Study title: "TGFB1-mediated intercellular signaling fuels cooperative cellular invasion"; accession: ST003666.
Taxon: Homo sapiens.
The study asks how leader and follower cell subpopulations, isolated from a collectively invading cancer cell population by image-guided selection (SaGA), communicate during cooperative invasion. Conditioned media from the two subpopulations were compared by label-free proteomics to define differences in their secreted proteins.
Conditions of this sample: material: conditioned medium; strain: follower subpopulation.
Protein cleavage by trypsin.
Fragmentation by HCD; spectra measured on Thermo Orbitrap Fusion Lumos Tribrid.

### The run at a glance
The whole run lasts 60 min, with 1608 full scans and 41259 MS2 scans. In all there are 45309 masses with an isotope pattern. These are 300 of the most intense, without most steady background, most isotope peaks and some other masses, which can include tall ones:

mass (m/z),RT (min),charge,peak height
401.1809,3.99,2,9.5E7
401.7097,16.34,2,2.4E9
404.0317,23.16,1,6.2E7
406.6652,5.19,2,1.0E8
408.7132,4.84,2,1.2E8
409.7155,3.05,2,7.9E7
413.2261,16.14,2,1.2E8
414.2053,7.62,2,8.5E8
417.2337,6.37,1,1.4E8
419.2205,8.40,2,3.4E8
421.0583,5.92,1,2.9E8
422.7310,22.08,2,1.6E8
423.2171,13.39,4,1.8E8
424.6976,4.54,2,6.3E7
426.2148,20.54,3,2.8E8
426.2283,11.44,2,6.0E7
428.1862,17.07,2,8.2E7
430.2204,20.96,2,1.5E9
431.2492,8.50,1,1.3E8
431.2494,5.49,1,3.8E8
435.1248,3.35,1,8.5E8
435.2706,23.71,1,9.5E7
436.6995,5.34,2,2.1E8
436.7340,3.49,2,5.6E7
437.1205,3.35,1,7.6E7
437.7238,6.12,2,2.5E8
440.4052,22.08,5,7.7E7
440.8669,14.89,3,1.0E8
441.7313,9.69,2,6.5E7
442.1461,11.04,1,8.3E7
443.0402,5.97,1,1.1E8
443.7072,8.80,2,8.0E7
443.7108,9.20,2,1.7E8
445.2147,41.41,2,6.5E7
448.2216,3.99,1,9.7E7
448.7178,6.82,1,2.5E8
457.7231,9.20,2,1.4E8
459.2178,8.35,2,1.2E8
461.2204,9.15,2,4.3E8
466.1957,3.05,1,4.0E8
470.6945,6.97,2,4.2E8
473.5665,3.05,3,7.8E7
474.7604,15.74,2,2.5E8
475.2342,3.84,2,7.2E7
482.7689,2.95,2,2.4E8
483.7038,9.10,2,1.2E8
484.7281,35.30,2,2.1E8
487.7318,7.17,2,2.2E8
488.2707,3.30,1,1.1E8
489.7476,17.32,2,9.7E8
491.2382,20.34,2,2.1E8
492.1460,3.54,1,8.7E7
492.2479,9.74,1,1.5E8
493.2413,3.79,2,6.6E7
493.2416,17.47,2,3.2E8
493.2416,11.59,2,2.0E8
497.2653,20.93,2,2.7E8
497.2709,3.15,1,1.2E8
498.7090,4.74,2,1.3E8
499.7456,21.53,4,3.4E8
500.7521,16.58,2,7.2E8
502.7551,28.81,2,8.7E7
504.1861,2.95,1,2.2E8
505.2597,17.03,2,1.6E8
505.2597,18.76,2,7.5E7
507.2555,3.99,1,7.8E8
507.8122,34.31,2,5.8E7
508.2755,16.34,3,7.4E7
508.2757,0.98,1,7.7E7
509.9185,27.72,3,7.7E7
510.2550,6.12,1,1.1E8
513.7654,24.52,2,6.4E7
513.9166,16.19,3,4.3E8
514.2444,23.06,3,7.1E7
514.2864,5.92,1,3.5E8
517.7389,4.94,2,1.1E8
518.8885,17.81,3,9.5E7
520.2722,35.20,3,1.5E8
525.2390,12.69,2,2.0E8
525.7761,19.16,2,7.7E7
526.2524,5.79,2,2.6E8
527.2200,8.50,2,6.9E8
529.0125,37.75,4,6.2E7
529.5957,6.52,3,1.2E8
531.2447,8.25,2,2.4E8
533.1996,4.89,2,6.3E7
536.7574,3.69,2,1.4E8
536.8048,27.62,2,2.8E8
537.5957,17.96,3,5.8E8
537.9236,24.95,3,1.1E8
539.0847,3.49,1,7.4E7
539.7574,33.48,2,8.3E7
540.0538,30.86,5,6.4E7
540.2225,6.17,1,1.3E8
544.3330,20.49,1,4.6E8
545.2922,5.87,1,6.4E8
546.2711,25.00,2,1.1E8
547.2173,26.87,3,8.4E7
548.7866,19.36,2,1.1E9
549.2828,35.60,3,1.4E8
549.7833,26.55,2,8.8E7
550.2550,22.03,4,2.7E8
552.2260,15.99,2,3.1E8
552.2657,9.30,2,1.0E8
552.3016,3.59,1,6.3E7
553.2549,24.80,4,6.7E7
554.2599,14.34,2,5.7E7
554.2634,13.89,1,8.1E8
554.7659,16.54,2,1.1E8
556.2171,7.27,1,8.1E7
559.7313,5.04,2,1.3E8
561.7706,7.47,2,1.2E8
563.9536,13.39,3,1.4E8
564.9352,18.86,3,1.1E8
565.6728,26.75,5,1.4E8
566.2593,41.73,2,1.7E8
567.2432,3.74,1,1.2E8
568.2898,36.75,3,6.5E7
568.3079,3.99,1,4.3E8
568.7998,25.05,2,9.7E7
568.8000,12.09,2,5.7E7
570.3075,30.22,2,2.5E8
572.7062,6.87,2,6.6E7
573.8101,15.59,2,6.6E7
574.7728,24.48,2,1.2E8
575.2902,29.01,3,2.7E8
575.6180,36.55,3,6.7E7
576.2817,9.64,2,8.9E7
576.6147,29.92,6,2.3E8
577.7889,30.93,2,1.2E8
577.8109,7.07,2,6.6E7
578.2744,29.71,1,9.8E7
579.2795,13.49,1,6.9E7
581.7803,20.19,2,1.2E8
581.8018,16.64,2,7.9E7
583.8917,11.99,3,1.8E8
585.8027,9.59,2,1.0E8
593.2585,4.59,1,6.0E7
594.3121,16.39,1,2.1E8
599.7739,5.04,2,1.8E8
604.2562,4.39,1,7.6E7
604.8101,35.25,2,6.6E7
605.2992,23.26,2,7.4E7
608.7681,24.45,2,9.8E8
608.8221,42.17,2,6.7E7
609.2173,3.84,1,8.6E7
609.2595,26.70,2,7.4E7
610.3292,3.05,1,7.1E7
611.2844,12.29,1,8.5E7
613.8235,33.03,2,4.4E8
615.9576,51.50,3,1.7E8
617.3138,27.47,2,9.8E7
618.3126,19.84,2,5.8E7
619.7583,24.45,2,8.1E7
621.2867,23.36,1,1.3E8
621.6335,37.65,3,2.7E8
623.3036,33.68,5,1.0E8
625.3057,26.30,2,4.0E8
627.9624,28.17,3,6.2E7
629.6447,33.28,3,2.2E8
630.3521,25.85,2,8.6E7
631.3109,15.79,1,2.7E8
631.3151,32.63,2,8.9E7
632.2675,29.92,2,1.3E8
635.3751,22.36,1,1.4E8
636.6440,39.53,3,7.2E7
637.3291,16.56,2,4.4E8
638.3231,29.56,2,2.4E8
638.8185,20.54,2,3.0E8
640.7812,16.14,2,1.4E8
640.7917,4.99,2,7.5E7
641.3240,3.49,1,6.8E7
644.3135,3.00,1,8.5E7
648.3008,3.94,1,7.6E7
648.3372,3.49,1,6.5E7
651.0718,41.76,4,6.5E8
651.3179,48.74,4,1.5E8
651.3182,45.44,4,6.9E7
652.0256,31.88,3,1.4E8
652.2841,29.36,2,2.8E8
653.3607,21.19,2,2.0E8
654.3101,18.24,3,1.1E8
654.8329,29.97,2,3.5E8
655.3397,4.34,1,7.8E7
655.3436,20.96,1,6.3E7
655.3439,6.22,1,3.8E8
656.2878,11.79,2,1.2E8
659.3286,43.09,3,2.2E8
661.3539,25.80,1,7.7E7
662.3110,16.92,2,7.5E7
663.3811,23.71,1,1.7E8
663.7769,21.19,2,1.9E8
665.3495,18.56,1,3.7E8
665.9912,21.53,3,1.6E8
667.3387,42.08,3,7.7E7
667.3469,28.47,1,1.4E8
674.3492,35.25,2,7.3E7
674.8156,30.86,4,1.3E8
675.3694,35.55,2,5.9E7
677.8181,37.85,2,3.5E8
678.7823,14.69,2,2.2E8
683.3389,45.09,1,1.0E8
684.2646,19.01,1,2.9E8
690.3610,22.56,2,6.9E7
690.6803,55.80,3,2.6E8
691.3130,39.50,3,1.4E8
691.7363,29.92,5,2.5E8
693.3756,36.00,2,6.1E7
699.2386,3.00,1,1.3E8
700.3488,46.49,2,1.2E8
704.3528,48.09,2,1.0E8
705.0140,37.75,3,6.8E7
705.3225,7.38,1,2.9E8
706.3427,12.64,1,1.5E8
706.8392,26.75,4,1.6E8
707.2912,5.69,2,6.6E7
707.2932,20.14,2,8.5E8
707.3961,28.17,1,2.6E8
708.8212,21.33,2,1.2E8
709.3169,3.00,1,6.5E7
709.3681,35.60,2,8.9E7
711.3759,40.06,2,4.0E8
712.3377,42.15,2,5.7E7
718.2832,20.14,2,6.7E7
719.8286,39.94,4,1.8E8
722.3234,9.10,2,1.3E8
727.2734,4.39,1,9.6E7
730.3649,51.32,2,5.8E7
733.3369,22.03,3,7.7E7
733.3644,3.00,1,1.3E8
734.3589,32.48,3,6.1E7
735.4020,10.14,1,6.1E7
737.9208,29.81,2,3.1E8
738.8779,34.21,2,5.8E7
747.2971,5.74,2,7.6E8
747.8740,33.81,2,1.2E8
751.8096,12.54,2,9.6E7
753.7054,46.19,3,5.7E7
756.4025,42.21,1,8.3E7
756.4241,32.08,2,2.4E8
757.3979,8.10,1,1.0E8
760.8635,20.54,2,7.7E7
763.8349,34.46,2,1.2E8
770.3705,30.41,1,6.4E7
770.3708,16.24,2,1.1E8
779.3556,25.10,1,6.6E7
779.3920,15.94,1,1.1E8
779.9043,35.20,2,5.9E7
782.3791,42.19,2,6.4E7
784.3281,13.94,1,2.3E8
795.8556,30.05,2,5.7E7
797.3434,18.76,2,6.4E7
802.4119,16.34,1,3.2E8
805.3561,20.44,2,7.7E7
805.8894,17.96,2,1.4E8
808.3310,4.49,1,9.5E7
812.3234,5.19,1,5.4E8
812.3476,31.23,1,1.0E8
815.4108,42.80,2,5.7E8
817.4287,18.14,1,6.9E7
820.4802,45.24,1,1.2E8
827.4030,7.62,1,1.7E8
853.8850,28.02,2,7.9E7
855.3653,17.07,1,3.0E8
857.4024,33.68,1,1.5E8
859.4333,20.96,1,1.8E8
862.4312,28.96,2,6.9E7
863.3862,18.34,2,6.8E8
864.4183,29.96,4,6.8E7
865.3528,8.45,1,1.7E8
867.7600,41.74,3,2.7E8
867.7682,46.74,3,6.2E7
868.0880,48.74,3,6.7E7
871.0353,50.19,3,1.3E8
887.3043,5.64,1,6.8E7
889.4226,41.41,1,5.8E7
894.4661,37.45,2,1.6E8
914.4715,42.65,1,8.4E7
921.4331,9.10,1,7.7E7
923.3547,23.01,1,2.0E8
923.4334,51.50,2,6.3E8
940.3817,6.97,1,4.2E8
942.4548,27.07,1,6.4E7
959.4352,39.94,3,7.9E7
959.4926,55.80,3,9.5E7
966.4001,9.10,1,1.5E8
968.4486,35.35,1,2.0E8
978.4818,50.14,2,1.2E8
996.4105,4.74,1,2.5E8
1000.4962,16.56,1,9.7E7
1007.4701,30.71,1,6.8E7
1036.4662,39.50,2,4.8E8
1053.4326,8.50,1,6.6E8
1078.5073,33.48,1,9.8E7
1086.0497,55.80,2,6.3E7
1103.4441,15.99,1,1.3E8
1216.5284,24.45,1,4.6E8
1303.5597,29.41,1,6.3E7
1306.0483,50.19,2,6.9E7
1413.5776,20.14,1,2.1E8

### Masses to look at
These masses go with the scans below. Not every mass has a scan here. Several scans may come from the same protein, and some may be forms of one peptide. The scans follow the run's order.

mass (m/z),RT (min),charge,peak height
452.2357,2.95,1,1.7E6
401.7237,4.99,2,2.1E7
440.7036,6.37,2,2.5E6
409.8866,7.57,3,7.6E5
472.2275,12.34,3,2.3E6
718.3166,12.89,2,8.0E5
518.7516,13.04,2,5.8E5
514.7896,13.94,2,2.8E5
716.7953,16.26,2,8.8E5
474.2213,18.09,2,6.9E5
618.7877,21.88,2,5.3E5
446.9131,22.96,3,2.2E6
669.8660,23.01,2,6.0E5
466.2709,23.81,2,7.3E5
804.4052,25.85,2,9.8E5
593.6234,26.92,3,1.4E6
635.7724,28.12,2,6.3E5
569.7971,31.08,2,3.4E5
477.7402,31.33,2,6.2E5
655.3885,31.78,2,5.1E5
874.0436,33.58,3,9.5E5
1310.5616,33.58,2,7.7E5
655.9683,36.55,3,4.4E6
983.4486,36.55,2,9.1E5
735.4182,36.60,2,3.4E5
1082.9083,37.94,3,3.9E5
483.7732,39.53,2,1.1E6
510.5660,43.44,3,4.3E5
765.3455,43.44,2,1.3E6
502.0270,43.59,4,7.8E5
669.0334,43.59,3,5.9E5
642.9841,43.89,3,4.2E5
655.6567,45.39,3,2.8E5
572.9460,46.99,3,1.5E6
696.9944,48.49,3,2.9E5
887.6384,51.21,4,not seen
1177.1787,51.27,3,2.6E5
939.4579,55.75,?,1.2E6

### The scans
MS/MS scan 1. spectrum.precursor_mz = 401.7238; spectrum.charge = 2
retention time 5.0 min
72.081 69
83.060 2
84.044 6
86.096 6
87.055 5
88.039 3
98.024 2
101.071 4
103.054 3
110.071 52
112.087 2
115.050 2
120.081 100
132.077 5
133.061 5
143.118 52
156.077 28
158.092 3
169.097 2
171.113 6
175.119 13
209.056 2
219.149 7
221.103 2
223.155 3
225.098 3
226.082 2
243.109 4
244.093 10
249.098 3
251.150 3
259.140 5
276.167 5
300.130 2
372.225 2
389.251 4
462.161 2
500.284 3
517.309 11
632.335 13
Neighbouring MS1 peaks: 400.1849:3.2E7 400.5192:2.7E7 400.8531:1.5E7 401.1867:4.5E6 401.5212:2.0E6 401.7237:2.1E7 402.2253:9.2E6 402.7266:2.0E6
Candidate peptides: {"VADATAVR": 0.40}
Matched peaks:
imm V: 72.081
a2: 143.118
y1: 175.119
y6: 632.335
y5: 517.309
b2: 171.113
y5-NH3: 500.284
y1-NH3: 158.092
imm D: 88.039
imm R-NH3: 112.087

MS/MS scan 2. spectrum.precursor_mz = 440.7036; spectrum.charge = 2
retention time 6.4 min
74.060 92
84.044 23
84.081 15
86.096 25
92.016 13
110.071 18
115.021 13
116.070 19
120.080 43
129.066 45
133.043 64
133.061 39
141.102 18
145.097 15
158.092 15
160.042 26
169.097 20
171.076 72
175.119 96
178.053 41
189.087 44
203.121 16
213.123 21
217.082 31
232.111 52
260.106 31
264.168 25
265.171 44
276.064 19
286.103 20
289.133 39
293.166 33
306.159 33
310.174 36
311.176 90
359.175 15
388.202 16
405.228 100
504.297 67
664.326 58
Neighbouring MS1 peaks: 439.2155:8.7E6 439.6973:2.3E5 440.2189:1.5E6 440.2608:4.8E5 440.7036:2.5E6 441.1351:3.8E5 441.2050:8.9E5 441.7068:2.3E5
Candidate peptides: {"TDC[Carbamidomethyl]VVMR": 0.99}
Matched peaks:
y3: 405.228
y1: 175.119
a1: 74.060
y4: 504.297
imm C(cam): 133.043
y5: 664.326
a2: 189.087
y2-NH3: 289.133
y2: 306.159
b2: 217.082
y3-NH3: 388.202
internal C[Carbamidomethyl]VV: 359.175
y1-NH3: 158.092

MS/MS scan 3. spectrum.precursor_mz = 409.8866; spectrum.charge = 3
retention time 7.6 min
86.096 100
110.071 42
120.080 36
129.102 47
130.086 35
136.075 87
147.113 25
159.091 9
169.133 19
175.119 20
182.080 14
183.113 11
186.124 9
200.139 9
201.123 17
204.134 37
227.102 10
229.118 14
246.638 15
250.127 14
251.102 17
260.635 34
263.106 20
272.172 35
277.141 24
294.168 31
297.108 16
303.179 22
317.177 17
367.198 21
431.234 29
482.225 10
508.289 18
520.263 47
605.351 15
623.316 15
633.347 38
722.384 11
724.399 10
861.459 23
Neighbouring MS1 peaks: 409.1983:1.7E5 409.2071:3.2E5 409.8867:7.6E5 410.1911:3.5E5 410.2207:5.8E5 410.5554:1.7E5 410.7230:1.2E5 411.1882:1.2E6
Candidate peptides: {"HRPELIDYGK": 0.99}
Matched peaks:
imm L/I: 86.096
imm Y: 136.075
y1-H2O: 129.102
b4: 520.263
imm H: 110.071
b5: 633.347
y2: 204.134
y1-NH3: 130.086
b4 2+: 260.635
b2: 294.168
b7 2+: 431.234
y1: 147.113
b2-NH3: 277.141
b7: 861.459
y3: 367.198
b5 2+: 317.177
internal ID-CO: 201.123
a5: 605.351
internal ID: 229.118
y4: 482.225
internal PE: 227.102
y2-H2O: 186.124

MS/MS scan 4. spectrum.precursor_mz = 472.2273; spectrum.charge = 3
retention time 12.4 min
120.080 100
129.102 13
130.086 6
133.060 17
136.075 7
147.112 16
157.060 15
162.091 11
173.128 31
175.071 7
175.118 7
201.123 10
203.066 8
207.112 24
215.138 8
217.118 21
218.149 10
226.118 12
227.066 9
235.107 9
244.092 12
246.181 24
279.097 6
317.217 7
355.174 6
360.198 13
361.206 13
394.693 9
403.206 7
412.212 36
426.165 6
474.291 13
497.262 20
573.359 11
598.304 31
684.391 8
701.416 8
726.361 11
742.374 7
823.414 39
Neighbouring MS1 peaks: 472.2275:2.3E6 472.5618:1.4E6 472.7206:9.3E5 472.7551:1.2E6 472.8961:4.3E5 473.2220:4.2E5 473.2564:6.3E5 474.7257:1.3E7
Candidate peptides: {"FSLEDPQTHANR": 0.99}
Matched peaks:
imm F: 120.080
y7: 823.414
y7 2+: 412.212
internal SL-CO: 173.128
y5: 598.304
a2: 207.112
y3: 360.198
internal PQ: 226.118
y6: 726.361
internal SL: 201.123
b2: 235.107
y1: 175.118
y7-H2O 2+: 403.206
y6-NH3 2+: 355.174

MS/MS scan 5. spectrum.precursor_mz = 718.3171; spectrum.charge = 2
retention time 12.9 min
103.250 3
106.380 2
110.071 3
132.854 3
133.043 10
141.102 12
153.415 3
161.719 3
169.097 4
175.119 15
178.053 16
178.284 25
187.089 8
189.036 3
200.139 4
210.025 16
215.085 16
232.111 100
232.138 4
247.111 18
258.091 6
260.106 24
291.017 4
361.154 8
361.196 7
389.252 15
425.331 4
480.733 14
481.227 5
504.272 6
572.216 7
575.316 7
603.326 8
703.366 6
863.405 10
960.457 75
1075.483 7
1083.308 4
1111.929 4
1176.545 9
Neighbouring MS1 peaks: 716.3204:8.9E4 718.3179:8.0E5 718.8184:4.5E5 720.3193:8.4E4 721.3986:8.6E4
Candidate peptides: {"C[Carbamidomethyl]VTDPC[Carbamidomethyl]QADTIR": 0.99}
Matched peaks:
a2: 232.111
y8: 960.457
b2: 260.106
y3: 389.252
y1: 175.119
y8 2+: 480.733
y7: 863.405
a1: 133.043
b3: 361.154
y5: 575.316
y9: 1075.483
internal PC[Carbamidomethyl]QAD: 572.216
internal PC[Carbamidomethyl]: 258.091
y6: 703.366
y4: 504.272

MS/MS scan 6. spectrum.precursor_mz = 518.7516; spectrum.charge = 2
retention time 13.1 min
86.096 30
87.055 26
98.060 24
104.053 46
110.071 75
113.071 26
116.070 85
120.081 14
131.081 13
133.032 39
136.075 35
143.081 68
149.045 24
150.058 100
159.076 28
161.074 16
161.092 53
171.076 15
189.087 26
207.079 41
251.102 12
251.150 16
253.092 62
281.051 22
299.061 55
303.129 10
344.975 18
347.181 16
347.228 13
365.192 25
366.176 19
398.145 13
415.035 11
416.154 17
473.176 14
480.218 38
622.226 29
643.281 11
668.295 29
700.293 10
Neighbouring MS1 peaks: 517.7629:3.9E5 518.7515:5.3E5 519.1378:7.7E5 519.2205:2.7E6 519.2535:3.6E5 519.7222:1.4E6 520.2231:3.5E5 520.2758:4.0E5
Candidate peptides: unknown

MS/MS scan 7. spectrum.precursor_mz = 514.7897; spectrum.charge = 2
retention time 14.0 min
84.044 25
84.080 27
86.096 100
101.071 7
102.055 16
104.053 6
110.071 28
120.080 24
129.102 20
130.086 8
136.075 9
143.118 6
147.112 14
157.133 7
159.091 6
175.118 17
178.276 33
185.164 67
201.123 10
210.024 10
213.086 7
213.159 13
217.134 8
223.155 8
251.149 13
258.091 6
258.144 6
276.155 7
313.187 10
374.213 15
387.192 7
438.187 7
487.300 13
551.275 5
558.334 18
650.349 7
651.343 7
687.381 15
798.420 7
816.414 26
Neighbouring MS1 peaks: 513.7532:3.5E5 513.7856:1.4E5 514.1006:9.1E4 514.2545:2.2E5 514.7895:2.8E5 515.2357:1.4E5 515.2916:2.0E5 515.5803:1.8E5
Candidate peptides: {"LVEEALAQR": 0.99}
Matched peaks:
imm L/I: 86.096
a2: 185.164
y7: 816.414
imm E-H2O: 84.044
y5: 558.334
y1: 175.118
imm E: 102.055
y3: 374.213
y6: 687.381
b2: 213.159
y4: 487.300
internal LAQ: 313.187
imm Q: 101.071
y7-H2O: 798.420

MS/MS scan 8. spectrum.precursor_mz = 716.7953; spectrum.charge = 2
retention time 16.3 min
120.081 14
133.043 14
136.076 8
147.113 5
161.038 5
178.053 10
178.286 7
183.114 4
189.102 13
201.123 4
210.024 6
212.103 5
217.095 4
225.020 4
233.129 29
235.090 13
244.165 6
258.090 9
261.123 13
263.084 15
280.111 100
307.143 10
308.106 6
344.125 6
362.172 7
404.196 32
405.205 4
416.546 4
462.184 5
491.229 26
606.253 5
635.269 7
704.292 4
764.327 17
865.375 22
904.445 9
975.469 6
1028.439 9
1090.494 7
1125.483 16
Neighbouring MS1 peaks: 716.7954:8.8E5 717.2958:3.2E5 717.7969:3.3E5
Candidate peptides: {"C[Carbamidomethyl]FPYTGTDSPC[Carbamidomethyl]K": 0.99}
Matched peaks:
a2: 280.111
y3: 404.196
internal PY-CO: 233.129
y4: 491.229
y8: 865.375
y7: 764.327
y10: 1125.483
a1: 133.043
imm F: 120.081
internal PY: 261.123
y2: 307.143
y9: 1028.439
internal PC[Carbamidomethyl]: 258.090
imm Y: 136.076
internal PYTGTD: 635.269
internal PYT: 362.172
b2: 308.106
y5: 606.253
y1: 147.113

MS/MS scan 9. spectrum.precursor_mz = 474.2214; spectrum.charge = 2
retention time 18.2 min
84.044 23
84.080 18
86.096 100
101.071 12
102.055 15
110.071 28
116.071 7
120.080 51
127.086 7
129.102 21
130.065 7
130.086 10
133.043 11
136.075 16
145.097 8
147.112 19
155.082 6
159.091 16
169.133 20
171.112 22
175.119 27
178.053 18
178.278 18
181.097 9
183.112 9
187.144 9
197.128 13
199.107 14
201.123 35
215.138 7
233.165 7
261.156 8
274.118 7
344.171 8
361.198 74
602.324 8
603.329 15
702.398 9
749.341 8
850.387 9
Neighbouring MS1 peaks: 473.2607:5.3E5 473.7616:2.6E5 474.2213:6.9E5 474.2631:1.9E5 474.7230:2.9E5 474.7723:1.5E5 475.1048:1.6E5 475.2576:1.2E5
Candidate peptides: {"PTSWDWR": 0.95}
Matched peaks:
y2: 361.198
y1: 175.119
a2: 171.112
imm W: 159.091
b2: 199.107
y6: 850.387
b2-H2O: 181.097
y5: 749.341
y2-NH3: 344.171

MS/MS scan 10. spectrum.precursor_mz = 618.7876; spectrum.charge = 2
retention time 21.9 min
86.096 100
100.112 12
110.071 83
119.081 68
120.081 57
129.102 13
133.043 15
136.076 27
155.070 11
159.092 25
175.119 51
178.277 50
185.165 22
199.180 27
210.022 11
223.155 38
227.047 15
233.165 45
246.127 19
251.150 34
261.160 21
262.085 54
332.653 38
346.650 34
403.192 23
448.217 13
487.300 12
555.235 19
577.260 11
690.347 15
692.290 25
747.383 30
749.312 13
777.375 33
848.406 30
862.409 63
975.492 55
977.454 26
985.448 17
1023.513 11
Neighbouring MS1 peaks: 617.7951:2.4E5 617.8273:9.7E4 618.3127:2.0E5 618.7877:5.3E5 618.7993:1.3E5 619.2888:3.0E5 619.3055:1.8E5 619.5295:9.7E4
Candidate peptides: {"TC[Carbamidomethyl]LDEMNVVR": 0.99}
Matched peaks:
imm L/I: 86.096
y7: 862.409
y8: 975.492
b2: 262.085
y1: 175.119
y6: 747.383
imm C(cam): 133.043
y4: 487.300

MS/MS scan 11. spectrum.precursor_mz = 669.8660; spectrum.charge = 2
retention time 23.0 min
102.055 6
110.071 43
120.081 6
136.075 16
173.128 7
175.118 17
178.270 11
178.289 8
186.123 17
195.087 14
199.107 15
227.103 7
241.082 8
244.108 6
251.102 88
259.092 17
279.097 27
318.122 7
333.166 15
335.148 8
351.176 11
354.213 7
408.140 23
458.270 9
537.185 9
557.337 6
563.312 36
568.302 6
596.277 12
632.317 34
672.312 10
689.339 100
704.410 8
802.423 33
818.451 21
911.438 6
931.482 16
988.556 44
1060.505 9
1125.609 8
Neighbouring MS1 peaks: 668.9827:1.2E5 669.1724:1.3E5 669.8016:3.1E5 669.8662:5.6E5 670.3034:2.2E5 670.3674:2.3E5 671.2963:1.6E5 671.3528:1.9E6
Candidate peptides: {"NVHGINFVSPVR": 0.99}
Matched peaks:
y9: 988.556
imm H: 110.071
y10 2+: 563.312
y7: 818.451
a2: 186.123
y1: 175.118
b3-H2O: 333.166
b3: 351.176
y4: 458.270
y6: 704.410
y10: 1125.609
y3-NH3: 354.213
y5: 557.337
imm F: 120.081
Looks chimeric with: DYEEIGPSIC[Carbamidomethyl]R [z=2] - b2 279.097, y2 335.148, b3 408.140, y5 632.317, y6 689.339, y7 802.423, y9 1060.505

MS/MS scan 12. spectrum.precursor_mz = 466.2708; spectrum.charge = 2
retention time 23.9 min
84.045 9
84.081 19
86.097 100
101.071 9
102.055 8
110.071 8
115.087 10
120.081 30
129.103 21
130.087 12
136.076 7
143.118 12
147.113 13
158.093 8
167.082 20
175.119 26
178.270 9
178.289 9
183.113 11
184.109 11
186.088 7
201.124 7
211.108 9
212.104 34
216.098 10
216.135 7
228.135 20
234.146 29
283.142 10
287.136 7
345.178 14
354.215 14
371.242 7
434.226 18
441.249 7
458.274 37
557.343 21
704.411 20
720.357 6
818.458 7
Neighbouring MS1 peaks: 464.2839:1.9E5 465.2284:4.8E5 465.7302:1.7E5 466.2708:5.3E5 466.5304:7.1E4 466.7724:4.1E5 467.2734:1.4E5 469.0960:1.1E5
Against scan 11, this peptide measures about 407.19 Da lighter. Recurring here: scan 11's y1, y4, y5, y6 and y7.
Candidate peptides: {"INFVSPVR": 0.99}
Matched peaks:
imm L/I: 86.097
y4: 458.274
imm F: 120.081
y1: 175.119
y5: 557.343
y6: 704.411
b2: 228.135
y3-NH3: 354.215
b2-NH3: 211.108
y1-NH3: 158.093
y4-NH3: 441.249
y7: 818.458
y3: 371.242

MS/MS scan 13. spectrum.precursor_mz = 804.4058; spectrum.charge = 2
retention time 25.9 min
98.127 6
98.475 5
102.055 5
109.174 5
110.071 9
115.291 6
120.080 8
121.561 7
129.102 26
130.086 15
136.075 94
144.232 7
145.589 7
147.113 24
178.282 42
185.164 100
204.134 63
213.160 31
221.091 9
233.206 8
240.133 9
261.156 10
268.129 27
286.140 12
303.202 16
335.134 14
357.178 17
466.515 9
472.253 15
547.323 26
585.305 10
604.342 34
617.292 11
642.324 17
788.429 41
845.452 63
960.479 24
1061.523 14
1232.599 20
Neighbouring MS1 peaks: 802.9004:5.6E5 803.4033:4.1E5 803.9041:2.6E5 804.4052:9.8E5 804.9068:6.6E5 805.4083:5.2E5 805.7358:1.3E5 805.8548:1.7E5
Candidate peptides: {"VIYGNTDGPSGPFVGK": 0.99}
Matched peaks:
a2: 185.164
imm Y: 136.075
y9: 845.452
y2: 204.134
y8: 788.429
y6: 604.342
b2: 213.160
y5: 547.323
y1-H2O: 129.102
y10: 960.479
y1: 147.113
y13: 1232.599
y3: 303.202
y1-NH3: 130.086
y11: 1061.523
internal YGN: 335.134
internal PSGPFV: 585.305
internal YG: 221.091
imm F: 120.080

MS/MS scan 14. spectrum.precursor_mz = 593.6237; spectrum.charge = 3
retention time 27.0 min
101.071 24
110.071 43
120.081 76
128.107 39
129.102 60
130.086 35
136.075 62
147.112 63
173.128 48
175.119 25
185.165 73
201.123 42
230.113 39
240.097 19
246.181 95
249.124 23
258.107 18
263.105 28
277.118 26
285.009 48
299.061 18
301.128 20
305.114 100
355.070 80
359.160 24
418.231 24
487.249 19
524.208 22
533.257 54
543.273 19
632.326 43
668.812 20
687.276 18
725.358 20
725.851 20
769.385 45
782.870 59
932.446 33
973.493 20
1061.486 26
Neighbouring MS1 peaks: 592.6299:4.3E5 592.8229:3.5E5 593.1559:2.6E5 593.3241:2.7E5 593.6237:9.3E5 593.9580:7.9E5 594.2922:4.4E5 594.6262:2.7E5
Candidate peptides: {"VTQEFLEYHVN[Deamidated]GDVK": 0.99}
Matched peaks:
y2: 246.181
imm F: 120.081
y1: 147.112
imm Y: 136.075
y1-H2O: 129.102
y5: 533.257
a2: 173.128
y7: 769.385
imm H: 110.071
y6: 632.326
b2: 201.123
internal TQ: 230.113
y1-NH3: 130.086
y8: 932.446
y9: 1061.486
internal EF: 277.118
imm Q: 101.071
y4: 418.231
internal EF-CO: 249.124
y12 2+: 725.851
internal YH: 301.128
internal QE-H2O: 240.097
internal QE: 258.107

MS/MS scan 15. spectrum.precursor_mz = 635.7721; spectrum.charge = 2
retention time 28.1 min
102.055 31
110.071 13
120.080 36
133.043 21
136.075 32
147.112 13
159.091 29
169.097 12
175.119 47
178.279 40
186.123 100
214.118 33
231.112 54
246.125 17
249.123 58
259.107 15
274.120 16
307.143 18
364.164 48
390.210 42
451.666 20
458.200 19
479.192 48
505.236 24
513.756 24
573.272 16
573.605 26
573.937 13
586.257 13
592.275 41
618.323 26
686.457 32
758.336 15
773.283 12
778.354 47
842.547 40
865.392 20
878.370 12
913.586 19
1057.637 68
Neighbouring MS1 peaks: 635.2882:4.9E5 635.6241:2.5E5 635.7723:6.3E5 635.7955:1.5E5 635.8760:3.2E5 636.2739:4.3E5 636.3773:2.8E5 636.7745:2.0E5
Candidate peptides: {"EFESWIDGC[Carbamidomethyl]K": 0.99}
Matched peaks:
a2: 249.123
y4: 479.192
y3: 364.164
y6: 778.354
y5: 592.275
imm F: 120.080
a1: 102.055
imm W: 159.091
imm C(cam): 133.043
y7: 865.392
y2: 307.143
b2-H2O: 259.107
y1: 147.112
Looks chimeric with: NVGSAGVTVVIVR [z=2] - y1 175.119, b2 214.118, y6 686.457, y8 842.547, y9 913.586, y11 1057.637

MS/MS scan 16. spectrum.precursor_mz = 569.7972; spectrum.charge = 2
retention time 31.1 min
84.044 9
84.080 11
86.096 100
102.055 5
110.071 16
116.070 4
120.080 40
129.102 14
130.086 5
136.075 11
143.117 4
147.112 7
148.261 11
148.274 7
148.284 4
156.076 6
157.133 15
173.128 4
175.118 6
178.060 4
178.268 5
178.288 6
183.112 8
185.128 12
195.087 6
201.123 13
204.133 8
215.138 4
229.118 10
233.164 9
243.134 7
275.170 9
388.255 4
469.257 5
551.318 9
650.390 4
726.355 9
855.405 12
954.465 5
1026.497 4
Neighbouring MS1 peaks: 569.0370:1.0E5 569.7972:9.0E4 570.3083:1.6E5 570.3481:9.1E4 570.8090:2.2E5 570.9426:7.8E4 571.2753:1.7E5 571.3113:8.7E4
Candidate peptides: {"IAVEQEFFR": 0.75}
Matched peaks:
imm L/I: 86.096
imm F: 120.080
a2: 157.133
internal VE-CO: 201.123
b2: 185.128
y6: 855.405
internal VE: 229.118
imm E-H2O: 84.044
y5: 726.355
y1: 175.118
imm E: 102.055
y7: 954.465
y3: 469.257

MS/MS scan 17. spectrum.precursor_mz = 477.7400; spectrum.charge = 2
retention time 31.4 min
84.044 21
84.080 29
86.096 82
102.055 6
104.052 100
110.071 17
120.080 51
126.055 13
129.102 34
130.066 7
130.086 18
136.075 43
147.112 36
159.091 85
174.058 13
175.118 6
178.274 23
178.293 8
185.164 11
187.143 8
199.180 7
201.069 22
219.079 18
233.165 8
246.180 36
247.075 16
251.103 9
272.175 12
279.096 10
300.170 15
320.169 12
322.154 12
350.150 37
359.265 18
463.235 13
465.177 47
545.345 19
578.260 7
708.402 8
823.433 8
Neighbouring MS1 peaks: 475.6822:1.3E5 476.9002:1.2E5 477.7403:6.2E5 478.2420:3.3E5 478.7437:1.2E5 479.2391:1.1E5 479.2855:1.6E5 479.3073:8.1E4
Candidate peptides: {"MDYWIVK": 0.99}
Matched peaks:
imm M: 104.052
imm W: 159.091
imm L/I: 86.096
internal DYW: 465.177
imm Y: 136.075
internal YW: 350.150
y2: 246.180
y1: 147.112
y1-H2O: 129.102
imm K-NH3: 84.080
y4: 545.345
y3: 359.265
y1-NH3: 130.086
a2: 219.079
b2: 247.075
internal WI: 300.170
internal YWI: 463.235
internal WI-CO: 272.175
internal YW-CO: 322.154
internal DY: 279.096
internal DY-CO: 251.103
y6: 823.433
y5: 708.402
internal DYWI: 578.260

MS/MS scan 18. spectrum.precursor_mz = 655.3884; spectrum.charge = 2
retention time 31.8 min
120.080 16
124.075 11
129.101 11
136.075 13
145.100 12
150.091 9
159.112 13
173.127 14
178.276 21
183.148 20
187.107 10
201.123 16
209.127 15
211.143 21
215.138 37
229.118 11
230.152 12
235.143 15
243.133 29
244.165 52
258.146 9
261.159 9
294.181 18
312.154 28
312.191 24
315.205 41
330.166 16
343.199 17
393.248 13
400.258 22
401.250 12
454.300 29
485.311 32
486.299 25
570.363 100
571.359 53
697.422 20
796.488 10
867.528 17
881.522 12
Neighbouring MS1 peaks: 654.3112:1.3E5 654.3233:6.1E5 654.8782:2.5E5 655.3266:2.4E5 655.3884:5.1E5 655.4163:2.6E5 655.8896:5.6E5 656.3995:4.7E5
Candidate peptides: {"IESIAVAATPIPK": 0.99}
Matched peaks:
y2: 244.165
a2: 215.138
b2: 243.133
y4: 454.300
b3-H2O: 312.154
internal TPI: 312.191
y7: 697.422
internal TPI-H2O: 294.181
internal VAAT: 343.199
y9: 867.528
b3: 330.166
y1-H2O: 129.101
y8: 796.488

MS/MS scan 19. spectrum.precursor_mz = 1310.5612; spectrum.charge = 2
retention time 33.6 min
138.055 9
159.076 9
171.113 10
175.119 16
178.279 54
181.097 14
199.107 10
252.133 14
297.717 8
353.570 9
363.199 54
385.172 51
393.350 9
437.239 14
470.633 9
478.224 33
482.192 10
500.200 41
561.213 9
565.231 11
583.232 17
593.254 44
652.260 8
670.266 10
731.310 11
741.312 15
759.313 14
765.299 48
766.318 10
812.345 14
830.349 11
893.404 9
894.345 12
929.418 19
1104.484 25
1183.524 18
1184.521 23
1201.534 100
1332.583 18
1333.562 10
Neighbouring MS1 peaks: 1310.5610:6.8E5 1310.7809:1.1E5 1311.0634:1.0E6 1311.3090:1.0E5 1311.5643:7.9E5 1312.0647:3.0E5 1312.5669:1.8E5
Candidate peptides: {"PTADDTSAAVTEEMPPLEGDDDTSR": 0.99}
Matched peaks:
y11: 1201.534
y3: 363.199
b4: 385.172
y7: 765.299
y5: 593.254
b5: 500.200
y4: 478.224
y10: 1104.484
y11-NH3: 1184.521
b10: 929.418
y12: 1332.583
y11-H2O: 1183.524
b6-H2O: 583.232
y1: 175.119
b8-H2O: 741.312
b3-H2O: 252.133
internal PPLE: 437.239
b2-H2O: 181.097
b8: 759.313
b9-H2O: 812.345
y8: 894.345
y13 2+: 731.310
b9: 830.349
b2: 199.107
b5-H2O: 482.192
a2: 171.113
b7-H2O: 670.266
internal SA: 159.076

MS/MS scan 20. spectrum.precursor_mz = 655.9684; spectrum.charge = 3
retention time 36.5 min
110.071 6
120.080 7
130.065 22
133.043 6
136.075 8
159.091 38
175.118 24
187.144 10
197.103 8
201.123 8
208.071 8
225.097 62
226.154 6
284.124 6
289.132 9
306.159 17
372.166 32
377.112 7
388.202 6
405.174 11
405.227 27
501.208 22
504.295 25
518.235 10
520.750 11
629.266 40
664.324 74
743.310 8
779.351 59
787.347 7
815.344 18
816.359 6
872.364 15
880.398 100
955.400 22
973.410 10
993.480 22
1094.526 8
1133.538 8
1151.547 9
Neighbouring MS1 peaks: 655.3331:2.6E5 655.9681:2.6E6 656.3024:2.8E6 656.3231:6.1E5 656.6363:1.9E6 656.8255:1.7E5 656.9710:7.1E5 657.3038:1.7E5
Against scan 2, this peptide measures about 1085.49 Da heavier. The peaks in common include that scan's y1, y2, y3, y4 and y5.
Candidate peptides: {"SHFEQWGTLTDC[Carbamidomethyl]VVMR": 0.99}
Matched peaks:
y7: 880.398
y5: 664.324
b2: 225.097
y6: 779.351
b5: 629.266
imm W: 159.091
b3: 372.166
y3: 405.227
y4: 504.295
y1: 175.118
b8-H2O: 955.400
y8: 993.480
b4: 501.208
b6: 815.344
y2: 306.159
b7: 872.364
internal FEQ: 405.174
b8: 973.410
y10: 1151.547
y2-NH3: 289.132
a2: 197.103
y9: 1094.526
y10-H2O: 1133.538
imm F: 120.080
a6: 787.347
internal TDC[Carbamidomethyl]: 377.112
imm C(cam): 133.043
imm H: 110.071
y3-NH3: 388.202

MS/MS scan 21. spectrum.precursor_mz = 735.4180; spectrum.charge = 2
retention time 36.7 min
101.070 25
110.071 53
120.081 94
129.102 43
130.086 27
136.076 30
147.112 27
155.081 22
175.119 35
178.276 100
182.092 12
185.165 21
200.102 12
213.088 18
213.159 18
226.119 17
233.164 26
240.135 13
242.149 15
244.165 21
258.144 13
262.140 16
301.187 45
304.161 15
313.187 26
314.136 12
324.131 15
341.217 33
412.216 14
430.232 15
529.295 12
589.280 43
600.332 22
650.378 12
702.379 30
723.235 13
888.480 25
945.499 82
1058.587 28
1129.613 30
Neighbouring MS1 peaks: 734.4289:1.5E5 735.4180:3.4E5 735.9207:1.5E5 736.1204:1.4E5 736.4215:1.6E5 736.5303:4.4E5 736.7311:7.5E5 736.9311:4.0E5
Candidate peptides: {"VLQALGSVVAVEER": 0.99}
Matched peaks:
y9: 945.499
y1: 175.119
b3: 341.217
y11: 1129.613
y6: 702.379
y10: 1058.587
internal LQA: 313.187
imm Q: 101.070
y8: 888.480
a2: 185.165
b2: 213.159
y2: 304.161
internal ALG: 242.149
internal LGS-H2O: 240.135
internal LGS: 258.144

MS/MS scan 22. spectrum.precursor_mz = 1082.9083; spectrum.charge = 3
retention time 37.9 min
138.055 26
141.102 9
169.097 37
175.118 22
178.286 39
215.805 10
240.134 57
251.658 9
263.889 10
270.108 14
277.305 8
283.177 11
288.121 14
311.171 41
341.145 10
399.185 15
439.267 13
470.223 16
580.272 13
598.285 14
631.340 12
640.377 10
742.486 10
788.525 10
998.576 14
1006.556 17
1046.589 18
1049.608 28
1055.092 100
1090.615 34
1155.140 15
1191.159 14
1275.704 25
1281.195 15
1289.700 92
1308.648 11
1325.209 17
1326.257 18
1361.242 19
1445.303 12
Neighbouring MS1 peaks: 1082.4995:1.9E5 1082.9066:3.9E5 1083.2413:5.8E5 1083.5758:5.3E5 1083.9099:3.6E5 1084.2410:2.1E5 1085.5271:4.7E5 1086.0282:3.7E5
Candidate peptides: {"ESAAPAAAPTAEAPPPSVVTRPEPQALPSPAIR": 0.90}
Matched peaks:
y20 2+: 1055.092
y25 2+: 1289.700
internal AAP: 240.134
internal AAPA: 311.171
internal AP: 169.097
y21 2+: 1090.615
y10: 1049.608
y12: 1275.704
y1: 175.118
y20-NH3 2+: 1046.589
y26 2+: 1325.209
y19 2+: 1006.556
internal PTAEA: 470.223
y22 2+: 1155.140
y25-NH3 2+: 1281.195
internal PTAE: 399.185
b3: 288.121
b3-H2O: 270.108
b7: 598.285
b7-H2O: 580.272
y4-NH3: 439.267
y6: 640.377
b4-H2O: 341.145
internal AP-CO: 141.102

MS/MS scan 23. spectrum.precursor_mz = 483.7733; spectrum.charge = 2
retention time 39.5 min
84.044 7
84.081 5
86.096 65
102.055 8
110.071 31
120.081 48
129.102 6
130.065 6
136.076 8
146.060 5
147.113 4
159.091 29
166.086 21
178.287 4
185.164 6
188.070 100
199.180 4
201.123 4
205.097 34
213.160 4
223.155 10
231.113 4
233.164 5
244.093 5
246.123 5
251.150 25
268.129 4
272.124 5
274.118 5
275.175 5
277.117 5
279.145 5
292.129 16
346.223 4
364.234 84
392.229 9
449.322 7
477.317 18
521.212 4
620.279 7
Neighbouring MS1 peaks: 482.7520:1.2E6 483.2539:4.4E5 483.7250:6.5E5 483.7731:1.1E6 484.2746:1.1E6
Candidate peptides: {"ILHLPTSW": 0.95}
Matched peaks:
b3: 364.234
imm L/I: 86.096
y1: 205.097
imm H: 110.071
imm W: 159.091
internal LH: 251.150
b4: 477.317
y2: 292.129
internal LH-CO: 223.155
a4: 449.322
y2-H2O: 274.118
b3-H2O: 346.223
a2: 199.180

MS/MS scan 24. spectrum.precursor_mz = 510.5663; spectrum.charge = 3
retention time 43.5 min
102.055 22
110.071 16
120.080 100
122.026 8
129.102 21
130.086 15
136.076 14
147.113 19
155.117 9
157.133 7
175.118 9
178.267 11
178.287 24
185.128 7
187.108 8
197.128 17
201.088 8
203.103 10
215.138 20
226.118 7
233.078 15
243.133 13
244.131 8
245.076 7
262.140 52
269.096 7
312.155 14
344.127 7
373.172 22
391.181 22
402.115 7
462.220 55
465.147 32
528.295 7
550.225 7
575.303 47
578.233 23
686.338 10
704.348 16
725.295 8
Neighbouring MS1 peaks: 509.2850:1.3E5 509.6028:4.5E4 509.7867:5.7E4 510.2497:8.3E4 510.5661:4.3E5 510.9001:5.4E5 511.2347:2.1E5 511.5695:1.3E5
Candidate peptides: {"C[Cysteinyl]LELFTELAEDK": 0.85}
Matched peaks:
imm F: 120.080
y4: 462.220
y2: 262.140
y5: 575.303
b3: 465.147
b4: 578.233
imm E: 102.055
y3-H2O: 373.172
y3: 391.181
y1-H2O: 129.102
internal LE-CO: 215.138
y1: 147.113
y6: 704.348
y1-NH3: 130.086
internal LE: 243.133
y6-H2O: 686.338
y2-H2O: 244.131
b5: 725.295
internal AE: 201.088
internal LA: 185.128
internal LA-CO: 157.133
internal ED: 245.076

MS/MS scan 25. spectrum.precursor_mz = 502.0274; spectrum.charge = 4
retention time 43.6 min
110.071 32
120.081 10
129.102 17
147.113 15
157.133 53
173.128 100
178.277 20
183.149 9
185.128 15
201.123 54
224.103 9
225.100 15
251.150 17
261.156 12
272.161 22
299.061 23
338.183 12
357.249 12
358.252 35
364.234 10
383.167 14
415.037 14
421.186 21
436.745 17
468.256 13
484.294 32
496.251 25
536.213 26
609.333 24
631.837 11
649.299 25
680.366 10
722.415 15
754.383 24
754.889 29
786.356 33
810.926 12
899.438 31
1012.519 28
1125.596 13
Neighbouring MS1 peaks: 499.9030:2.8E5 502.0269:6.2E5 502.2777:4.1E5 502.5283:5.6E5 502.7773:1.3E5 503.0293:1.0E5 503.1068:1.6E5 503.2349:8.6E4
Candidate peptides: {"LSLAISASHLILHIDC[Carbamidomethyl]NK": 0.99}
Matched peaks:
a2: 173.128
b2: 201.123
internal LA-CO: 157.133
y6: 786.356
imm H: 110.071
y7: 899.438
y13 2+ iso1: 754.889
y8: 1012.519
y4: 536.213
y5: 649.299
y13 2+: 754.383
internal SLA: 272.161
y3: 421.186
y1-H2O: 129.102
internal HL: 251.150
y1: 147.113
internal LA: 185.128
internal SASH: 383.167
y9: 1125.596
y2: 261.156
y8 3+: 338.183
y14 2+: 810.926
y10 2+: 631.837
internal HLI: 364.234

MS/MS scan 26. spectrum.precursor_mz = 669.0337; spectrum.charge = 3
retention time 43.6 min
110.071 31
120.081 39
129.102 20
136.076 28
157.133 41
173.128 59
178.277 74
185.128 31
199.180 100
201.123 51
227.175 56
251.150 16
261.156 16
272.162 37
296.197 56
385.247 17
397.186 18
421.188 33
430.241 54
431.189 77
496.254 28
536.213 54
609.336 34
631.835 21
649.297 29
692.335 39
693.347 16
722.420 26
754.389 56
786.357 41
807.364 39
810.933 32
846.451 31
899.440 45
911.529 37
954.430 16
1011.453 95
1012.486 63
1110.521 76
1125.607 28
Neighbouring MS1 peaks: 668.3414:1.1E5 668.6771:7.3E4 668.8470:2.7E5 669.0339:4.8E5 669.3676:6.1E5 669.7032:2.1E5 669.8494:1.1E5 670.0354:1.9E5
Same neutral mass as scan 25, at another charge and at about the same time. Recurring here: scan 25's y4, y5, y6, y7, y9, y10 2+, y13 2+ and y14 2+.
Candidate peptides: {"LSLAISASHLILHIDC[Carbamidomethyl]NK": 0.99}
Matched peaks:
a2: 173.128
b3-H2O: 296.197
y13 2+: 754.389
y4: 536.213
b2: 201.123
y7: 899.440
y6: 786.357
internal SLA: 272.162
y3: 421.188
y14 2+: 810.933
imm H: 110.071
y15 2+: 846.451
y5: 649.297
y9: 1125.607
y10 2+: 631.835
y1-H2O: 129.102
b4: 385.247
y2: 261.156

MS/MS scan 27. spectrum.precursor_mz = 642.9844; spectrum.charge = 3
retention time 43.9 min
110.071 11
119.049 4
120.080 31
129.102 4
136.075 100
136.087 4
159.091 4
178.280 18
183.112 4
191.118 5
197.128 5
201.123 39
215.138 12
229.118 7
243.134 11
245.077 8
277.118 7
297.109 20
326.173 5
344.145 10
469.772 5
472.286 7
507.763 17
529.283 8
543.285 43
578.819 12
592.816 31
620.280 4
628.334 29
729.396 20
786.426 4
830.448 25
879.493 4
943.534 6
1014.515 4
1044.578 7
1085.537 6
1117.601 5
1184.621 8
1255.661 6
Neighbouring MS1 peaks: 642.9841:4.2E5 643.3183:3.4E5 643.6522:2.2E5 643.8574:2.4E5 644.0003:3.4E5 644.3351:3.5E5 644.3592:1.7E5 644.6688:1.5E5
Candidate peptides: {"LELVHHGPMAVAFEVYD": 0.99}
Matched peaks:
imm Y: 136.075
b10 2+: 543.285
internal EV-CO: 201.123
imm F: 120.080
b11 2+: 592.816
b12 2+: 628.334
y2: 297.109
b6: 729.396
b9 2+: 507.763
a2: 215.138
imm H: 110.071
b2: 243.134
b11: 1184.621
internal EV: 229.118
internal FE: 277.118
b12: 1255.661
b7: 786.426
b9: 1014.515

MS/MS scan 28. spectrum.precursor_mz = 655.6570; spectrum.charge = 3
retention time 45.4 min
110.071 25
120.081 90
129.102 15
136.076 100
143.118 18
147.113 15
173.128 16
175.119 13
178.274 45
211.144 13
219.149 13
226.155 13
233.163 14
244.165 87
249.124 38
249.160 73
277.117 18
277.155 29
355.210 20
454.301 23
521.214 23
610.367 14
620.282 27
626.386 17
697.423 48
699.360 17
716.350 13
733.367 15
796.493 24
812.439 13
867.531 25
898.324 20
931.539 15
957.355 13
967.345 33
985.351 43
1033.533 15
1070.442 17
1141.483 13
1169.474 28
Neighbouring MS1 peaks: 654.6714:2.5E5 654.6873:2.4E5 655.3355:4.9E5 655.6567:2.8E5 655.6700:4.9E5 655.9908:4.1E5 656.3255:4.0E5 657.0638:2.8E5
Compared with scan 18, this peptide measures about 655.19 Da heavier. The peaks in common include that scan's y2, y4, y7, y8 and y9. Shifted by that mass: scan 18's b2 to 898.324 (b8 here), b3 to 985.351 (b9 here).
Candidate peptides: {"GTDEC[Carbamidomethyl]AIESIAVAATPIPK with a sodium ion in place of a proton (+21.982 Da); the site is not settled": 0.90}
Matched peaks:
y2: 244.165
y7: 697.423
b9: 985.351
b9-H2O: 967.345
b11: 1169.474
y9: 867.531
y8: 796.493
y4: 454.301
b8: 898.324
y6: 626.386
y1-H2O: 129.102
y1: 147.113
a9: 957.355
y2-H2O: 226.155
a11: 1141.483

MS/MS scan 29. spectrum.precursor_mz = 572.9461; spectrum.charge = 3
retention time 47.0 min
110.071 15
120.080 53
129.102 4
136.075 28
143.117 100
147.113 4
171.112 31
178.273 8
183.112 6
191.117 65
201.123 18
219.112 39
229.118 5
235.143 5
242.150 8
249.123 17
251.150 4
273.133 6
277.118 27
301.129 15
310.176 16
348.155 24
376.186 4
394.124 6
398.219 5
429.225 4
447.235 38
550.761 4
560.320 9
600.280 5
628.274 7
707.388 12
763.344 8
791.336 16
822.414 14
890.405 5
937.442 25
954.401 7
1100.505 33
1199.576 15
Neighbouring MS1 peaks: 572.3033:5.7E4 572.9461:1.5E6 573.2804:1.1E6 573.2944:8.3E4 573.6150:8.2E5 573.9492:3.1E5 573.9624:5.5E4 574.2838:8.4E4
Candidate peptides: {"AVAFEVYDDFLHYK": 0.99}
Matched peaks:
a2: 143.117
internal AF-CO: 191.117
imm F: 120.080
internal AF: 219.112
y3: 447.235
y8: 1100.505
b2: 171.112
imm Y: 136.075
internal FE: 277.118
y7: 937.442
internal AFE: 348.155
internal EV-CO: 201.123
internal FE-CO: 249.123
y2: 310.176
imm H: 110.071
y9: 1199.576
internal HY: 301.129
y6: 822.414
y5: 707.388
y4: 560.320
b3: 242.150
internal YDD: 394.124
internal HY-CO: 273.133
internal EV: 229.118
internal FLH: 398.219
internal LH: 251.150
y1: 147.113
y3-H2O: 429.225
internal FEV: 376.186
y1-H2O: 129.102
y8 2+: 550.761

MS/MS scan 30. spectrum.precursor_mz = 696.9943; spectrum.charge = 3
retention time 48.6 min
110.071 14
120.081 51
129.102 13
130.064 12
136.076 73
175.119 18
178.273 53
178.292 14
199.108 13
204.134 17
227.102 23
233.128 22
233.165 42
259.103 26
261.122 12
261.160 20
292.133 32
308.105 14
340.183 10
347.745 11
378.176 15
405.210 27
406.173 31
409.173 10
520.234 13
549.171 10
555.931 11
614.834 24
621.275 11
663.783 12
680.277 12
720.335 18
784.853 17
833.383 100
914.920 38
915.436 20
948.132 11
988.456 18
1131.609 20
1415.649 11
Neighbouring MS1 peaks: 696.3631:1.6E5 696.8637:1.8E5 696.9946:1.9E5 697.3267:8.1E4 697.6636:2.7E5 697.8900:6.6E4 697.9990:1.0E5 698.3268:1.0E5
Candidate peptides: {"IFYPEIEEVQALDDTER plus a sodium ion in place of a proton (+21.982 Da), site not determined": 0.90}
Matched peaks:
y14 2+: 833.383
imm Y: 136.076
imm F: 120.081
a2: 233.165
y15 2+: 914.920
y3: 405.210
internal PE: 227.102
internal YP-CO: 233.128
b2: 261.160
y1: 175.119
y16 2+: 988.456
y12 2+: 720.335
y13 2+: 784.853
y4: 520.234
internal PE-CO: 199.108
y11 2+: 663.783
internal YP: 261.122

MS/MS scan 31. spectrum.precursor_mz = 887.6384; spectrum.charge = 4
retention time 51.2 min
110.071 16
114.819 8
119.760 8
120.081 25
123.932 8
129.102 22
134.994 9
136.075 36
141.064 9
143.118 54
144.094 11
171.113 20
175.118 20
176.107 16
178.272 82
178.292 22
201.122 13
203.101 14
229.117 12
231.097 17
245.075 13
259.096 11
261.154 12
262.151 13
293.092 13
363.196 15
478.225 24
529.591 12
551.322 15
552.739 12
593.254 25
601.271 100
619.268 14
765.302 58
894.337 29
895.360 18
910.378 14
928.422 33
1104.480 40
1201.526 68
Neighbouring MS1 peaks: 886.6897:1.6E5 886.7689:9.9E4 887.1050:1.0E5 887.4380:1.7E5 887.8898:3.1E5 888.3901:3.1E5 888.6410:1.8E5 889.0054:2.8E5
Relative to scan 19, the neutral mass is about 927.42 Da heavier. Recurring here: that scan's y1, y3, y4, y5, y7, y8, y10 and y11.
Candidate peptides: {"LGLGIDEDDPTADDTSAAVTEEMPPLEGDDDTSR": 0.90}
Matched peaks:
y11 2+: 601.271
y11: 1201.526
y7: 765.302
a2: 143.118
y10: 1104.480
b9: 928.422
y8: 894.337
y5: 593.254
y4: 478.225
b2: 171.113
y1: 175.118
internal TE: 231.097
b6-H2O: 551.322
y3: 363.196
internal TE-CO: 203.101
internal VT: 201.122
internal DE: 245.075
y2: 262.151
y10 2+: 552.739
internal ID: 229.117

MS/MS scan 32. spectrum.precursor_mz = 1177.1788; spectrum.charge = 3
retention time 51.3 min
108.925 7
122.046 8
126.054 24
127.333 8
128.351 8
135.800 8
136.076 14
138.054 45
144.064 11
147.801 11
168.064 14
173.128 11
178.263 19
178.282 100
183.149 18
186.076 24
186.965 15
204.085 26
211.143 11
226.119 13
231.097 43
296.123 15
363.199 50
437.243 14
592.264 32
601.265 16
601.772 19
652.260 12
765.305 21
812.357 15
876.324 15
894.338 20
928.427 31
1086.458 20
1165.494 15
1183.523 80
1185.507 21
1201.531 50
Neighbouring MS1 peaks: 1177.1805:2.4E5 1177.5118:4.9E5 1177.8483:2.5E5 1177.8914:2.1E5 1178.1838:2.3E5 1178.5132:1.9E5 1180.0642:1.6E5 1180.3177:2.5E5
Candidate peptides: unknown

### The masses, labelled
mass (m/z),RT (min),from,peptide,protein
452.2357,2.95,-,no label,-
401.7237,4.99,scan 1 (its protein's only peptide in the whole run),VADATAVR (only a guess),"UBR4, if the peptide is right (rests on one peptide)"
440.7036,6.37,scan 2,TDC[Carbamidomethyl]VVMR,HNRNPA1 (or a close relative)
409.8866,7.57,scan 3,HRPELIDYGK,ACTN1
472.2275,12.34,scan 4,FSLEDPQTHANR,HSP90AA1
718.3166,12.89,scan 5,C[Carbamidomethyl]VTDPC[Carbamidomethyl]QADTIR,NELL2
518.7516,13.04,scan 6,no label,-
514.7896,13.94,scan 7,LVEEALAQR,MYG1
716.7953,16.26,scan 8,C[Carbamidomethyl]FPYTGTDSPC[Carbamidomethyl]K,CTSC
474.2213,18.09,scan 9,PTSWDWR,CTSC
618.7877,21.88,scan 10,TC[Carbamidomethyl]LDEMNVVR,NELL2
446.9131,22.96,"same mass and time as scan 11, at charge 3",NVHGINFVSPVR,CTSC
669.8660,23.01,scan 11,NVHGINFVSPVR,CTSC
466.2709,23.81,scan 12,INFVSPVR,CTSC
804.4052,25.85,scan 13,VIYGNTDGPSGPFVGK,SUSD5
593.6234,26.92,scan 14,VTQEFLEYHVN[Deamidated]GDVK,MAN2B2
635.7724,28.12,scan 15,EFESWIDGC[Carbamidomethyl]K,NELL2
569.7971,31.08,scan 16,IAVEQEFFR (uncertain),"MAN2B2, if the peptide is right"
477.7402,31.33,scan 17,MDYWIVK,CTSC
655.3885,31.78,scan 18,IESIAVAATPIPK,CTSC
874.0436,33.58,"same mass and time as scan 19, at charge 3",PTADDTSAAVTEEMPPLEGDDDTSR,HSP90AA1 (or a close relative)
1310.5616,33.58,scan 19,PTADDTSAAVTEEMPPLEGDDDTSR,HSP90AA1 (or a close relative)
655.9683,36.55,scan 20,SHFEQWGTLTDC[Carbamidomethyl]VVMR,HNRNPA1 (or a close relative)
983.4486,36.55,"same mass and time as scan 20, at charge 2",SHFEQWGTLTDC[Carbamidomethyl]VVMR,HNRNPA1 (or a close relative)
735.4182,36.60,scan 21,VLQALGSVVAVEER,MAN2B2
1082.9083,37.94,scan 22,ESAAPAAAPTAEAPPPSVVTRPEPQALPSPAIR,DDX17
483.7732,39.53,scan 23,ILHLPTSW,CTSC
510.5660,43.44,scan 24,C[Cysteinyl]LELFTELAEDK,HSP90AA1
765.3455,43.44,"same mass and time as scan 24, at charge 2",C[Cysteinyl]LELFTELAEDK,HSP90AA1
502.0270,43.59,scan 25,LSLAISASHLILHIDC[Carbamidomethyl]NK,NELL2
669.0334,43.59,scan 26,LSLAISASHLILHIDC[Carbamidomethyl]NK,NELL2
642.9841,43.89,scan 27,LELVHHGPMAVAFEVYD,CTSC
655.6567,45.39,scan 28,GTDEC[Carbamidomethyl]AIESIAVAATPIPK + a sodium ion in place of a proton (+21.982 Da) (site open),CTSC
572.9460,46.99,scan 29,AVAFEVYDDFLHYK,CTSC
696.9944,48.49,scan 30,"IFYPEIEEVQALDDTER, carrying a sodium ion in place of a proton (+21.982 Da) at an undetermined site",DUT
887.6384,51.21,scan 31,LGLGIDEDDPTADDTSAAVTEEMPPLEGDDDTSR,HSP90AA1
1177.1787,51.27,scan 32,no label,-
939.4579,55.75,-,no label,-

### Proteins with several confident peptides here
- Scans 2 and 20: 2 peptides of Heterogeneous nuclear ribonucleoprotein A1 (HNRNPA1, P09651). These scans cover residues 32-47 of its 372 residues. Each could also come from a close relative.
- Scans 4, 19, 24 and 31: 4 peptides of Heat shock protein HSP 90-alpha (HSP90AA1, P07900). These scans cover residues 420-431, 676-687 and 694-727 of its 732 residues. 1 of the peptides could also come from a close relative.
- Scans 5, 10, 15, 25 and 26: 4 peptides of Protein kinase C-binding protein NELL2 (NELL2, Q99435). These scans cover residues 153-170, 283-292, 755-766 and 772-781 of its 816 residues.
- Scans 8, 9, 11, 12, 17, 18, 23, 27, 28 and 29: 10 peptides of Dipeptidyl peptidase 1 (CTSC, P53634). These scans cover residues 228-250, 321-332, 362-384, 420-426 and 444-462 of its 463 residues.
- Scans 14 and 21: 2 peptides of Epididymis-specific alpha-mannosidase (MAN2B2, Q9Y2E5). These scans cover residues 613-627 and 940-953 of its 1009 residues. Scan 16 may belong here too.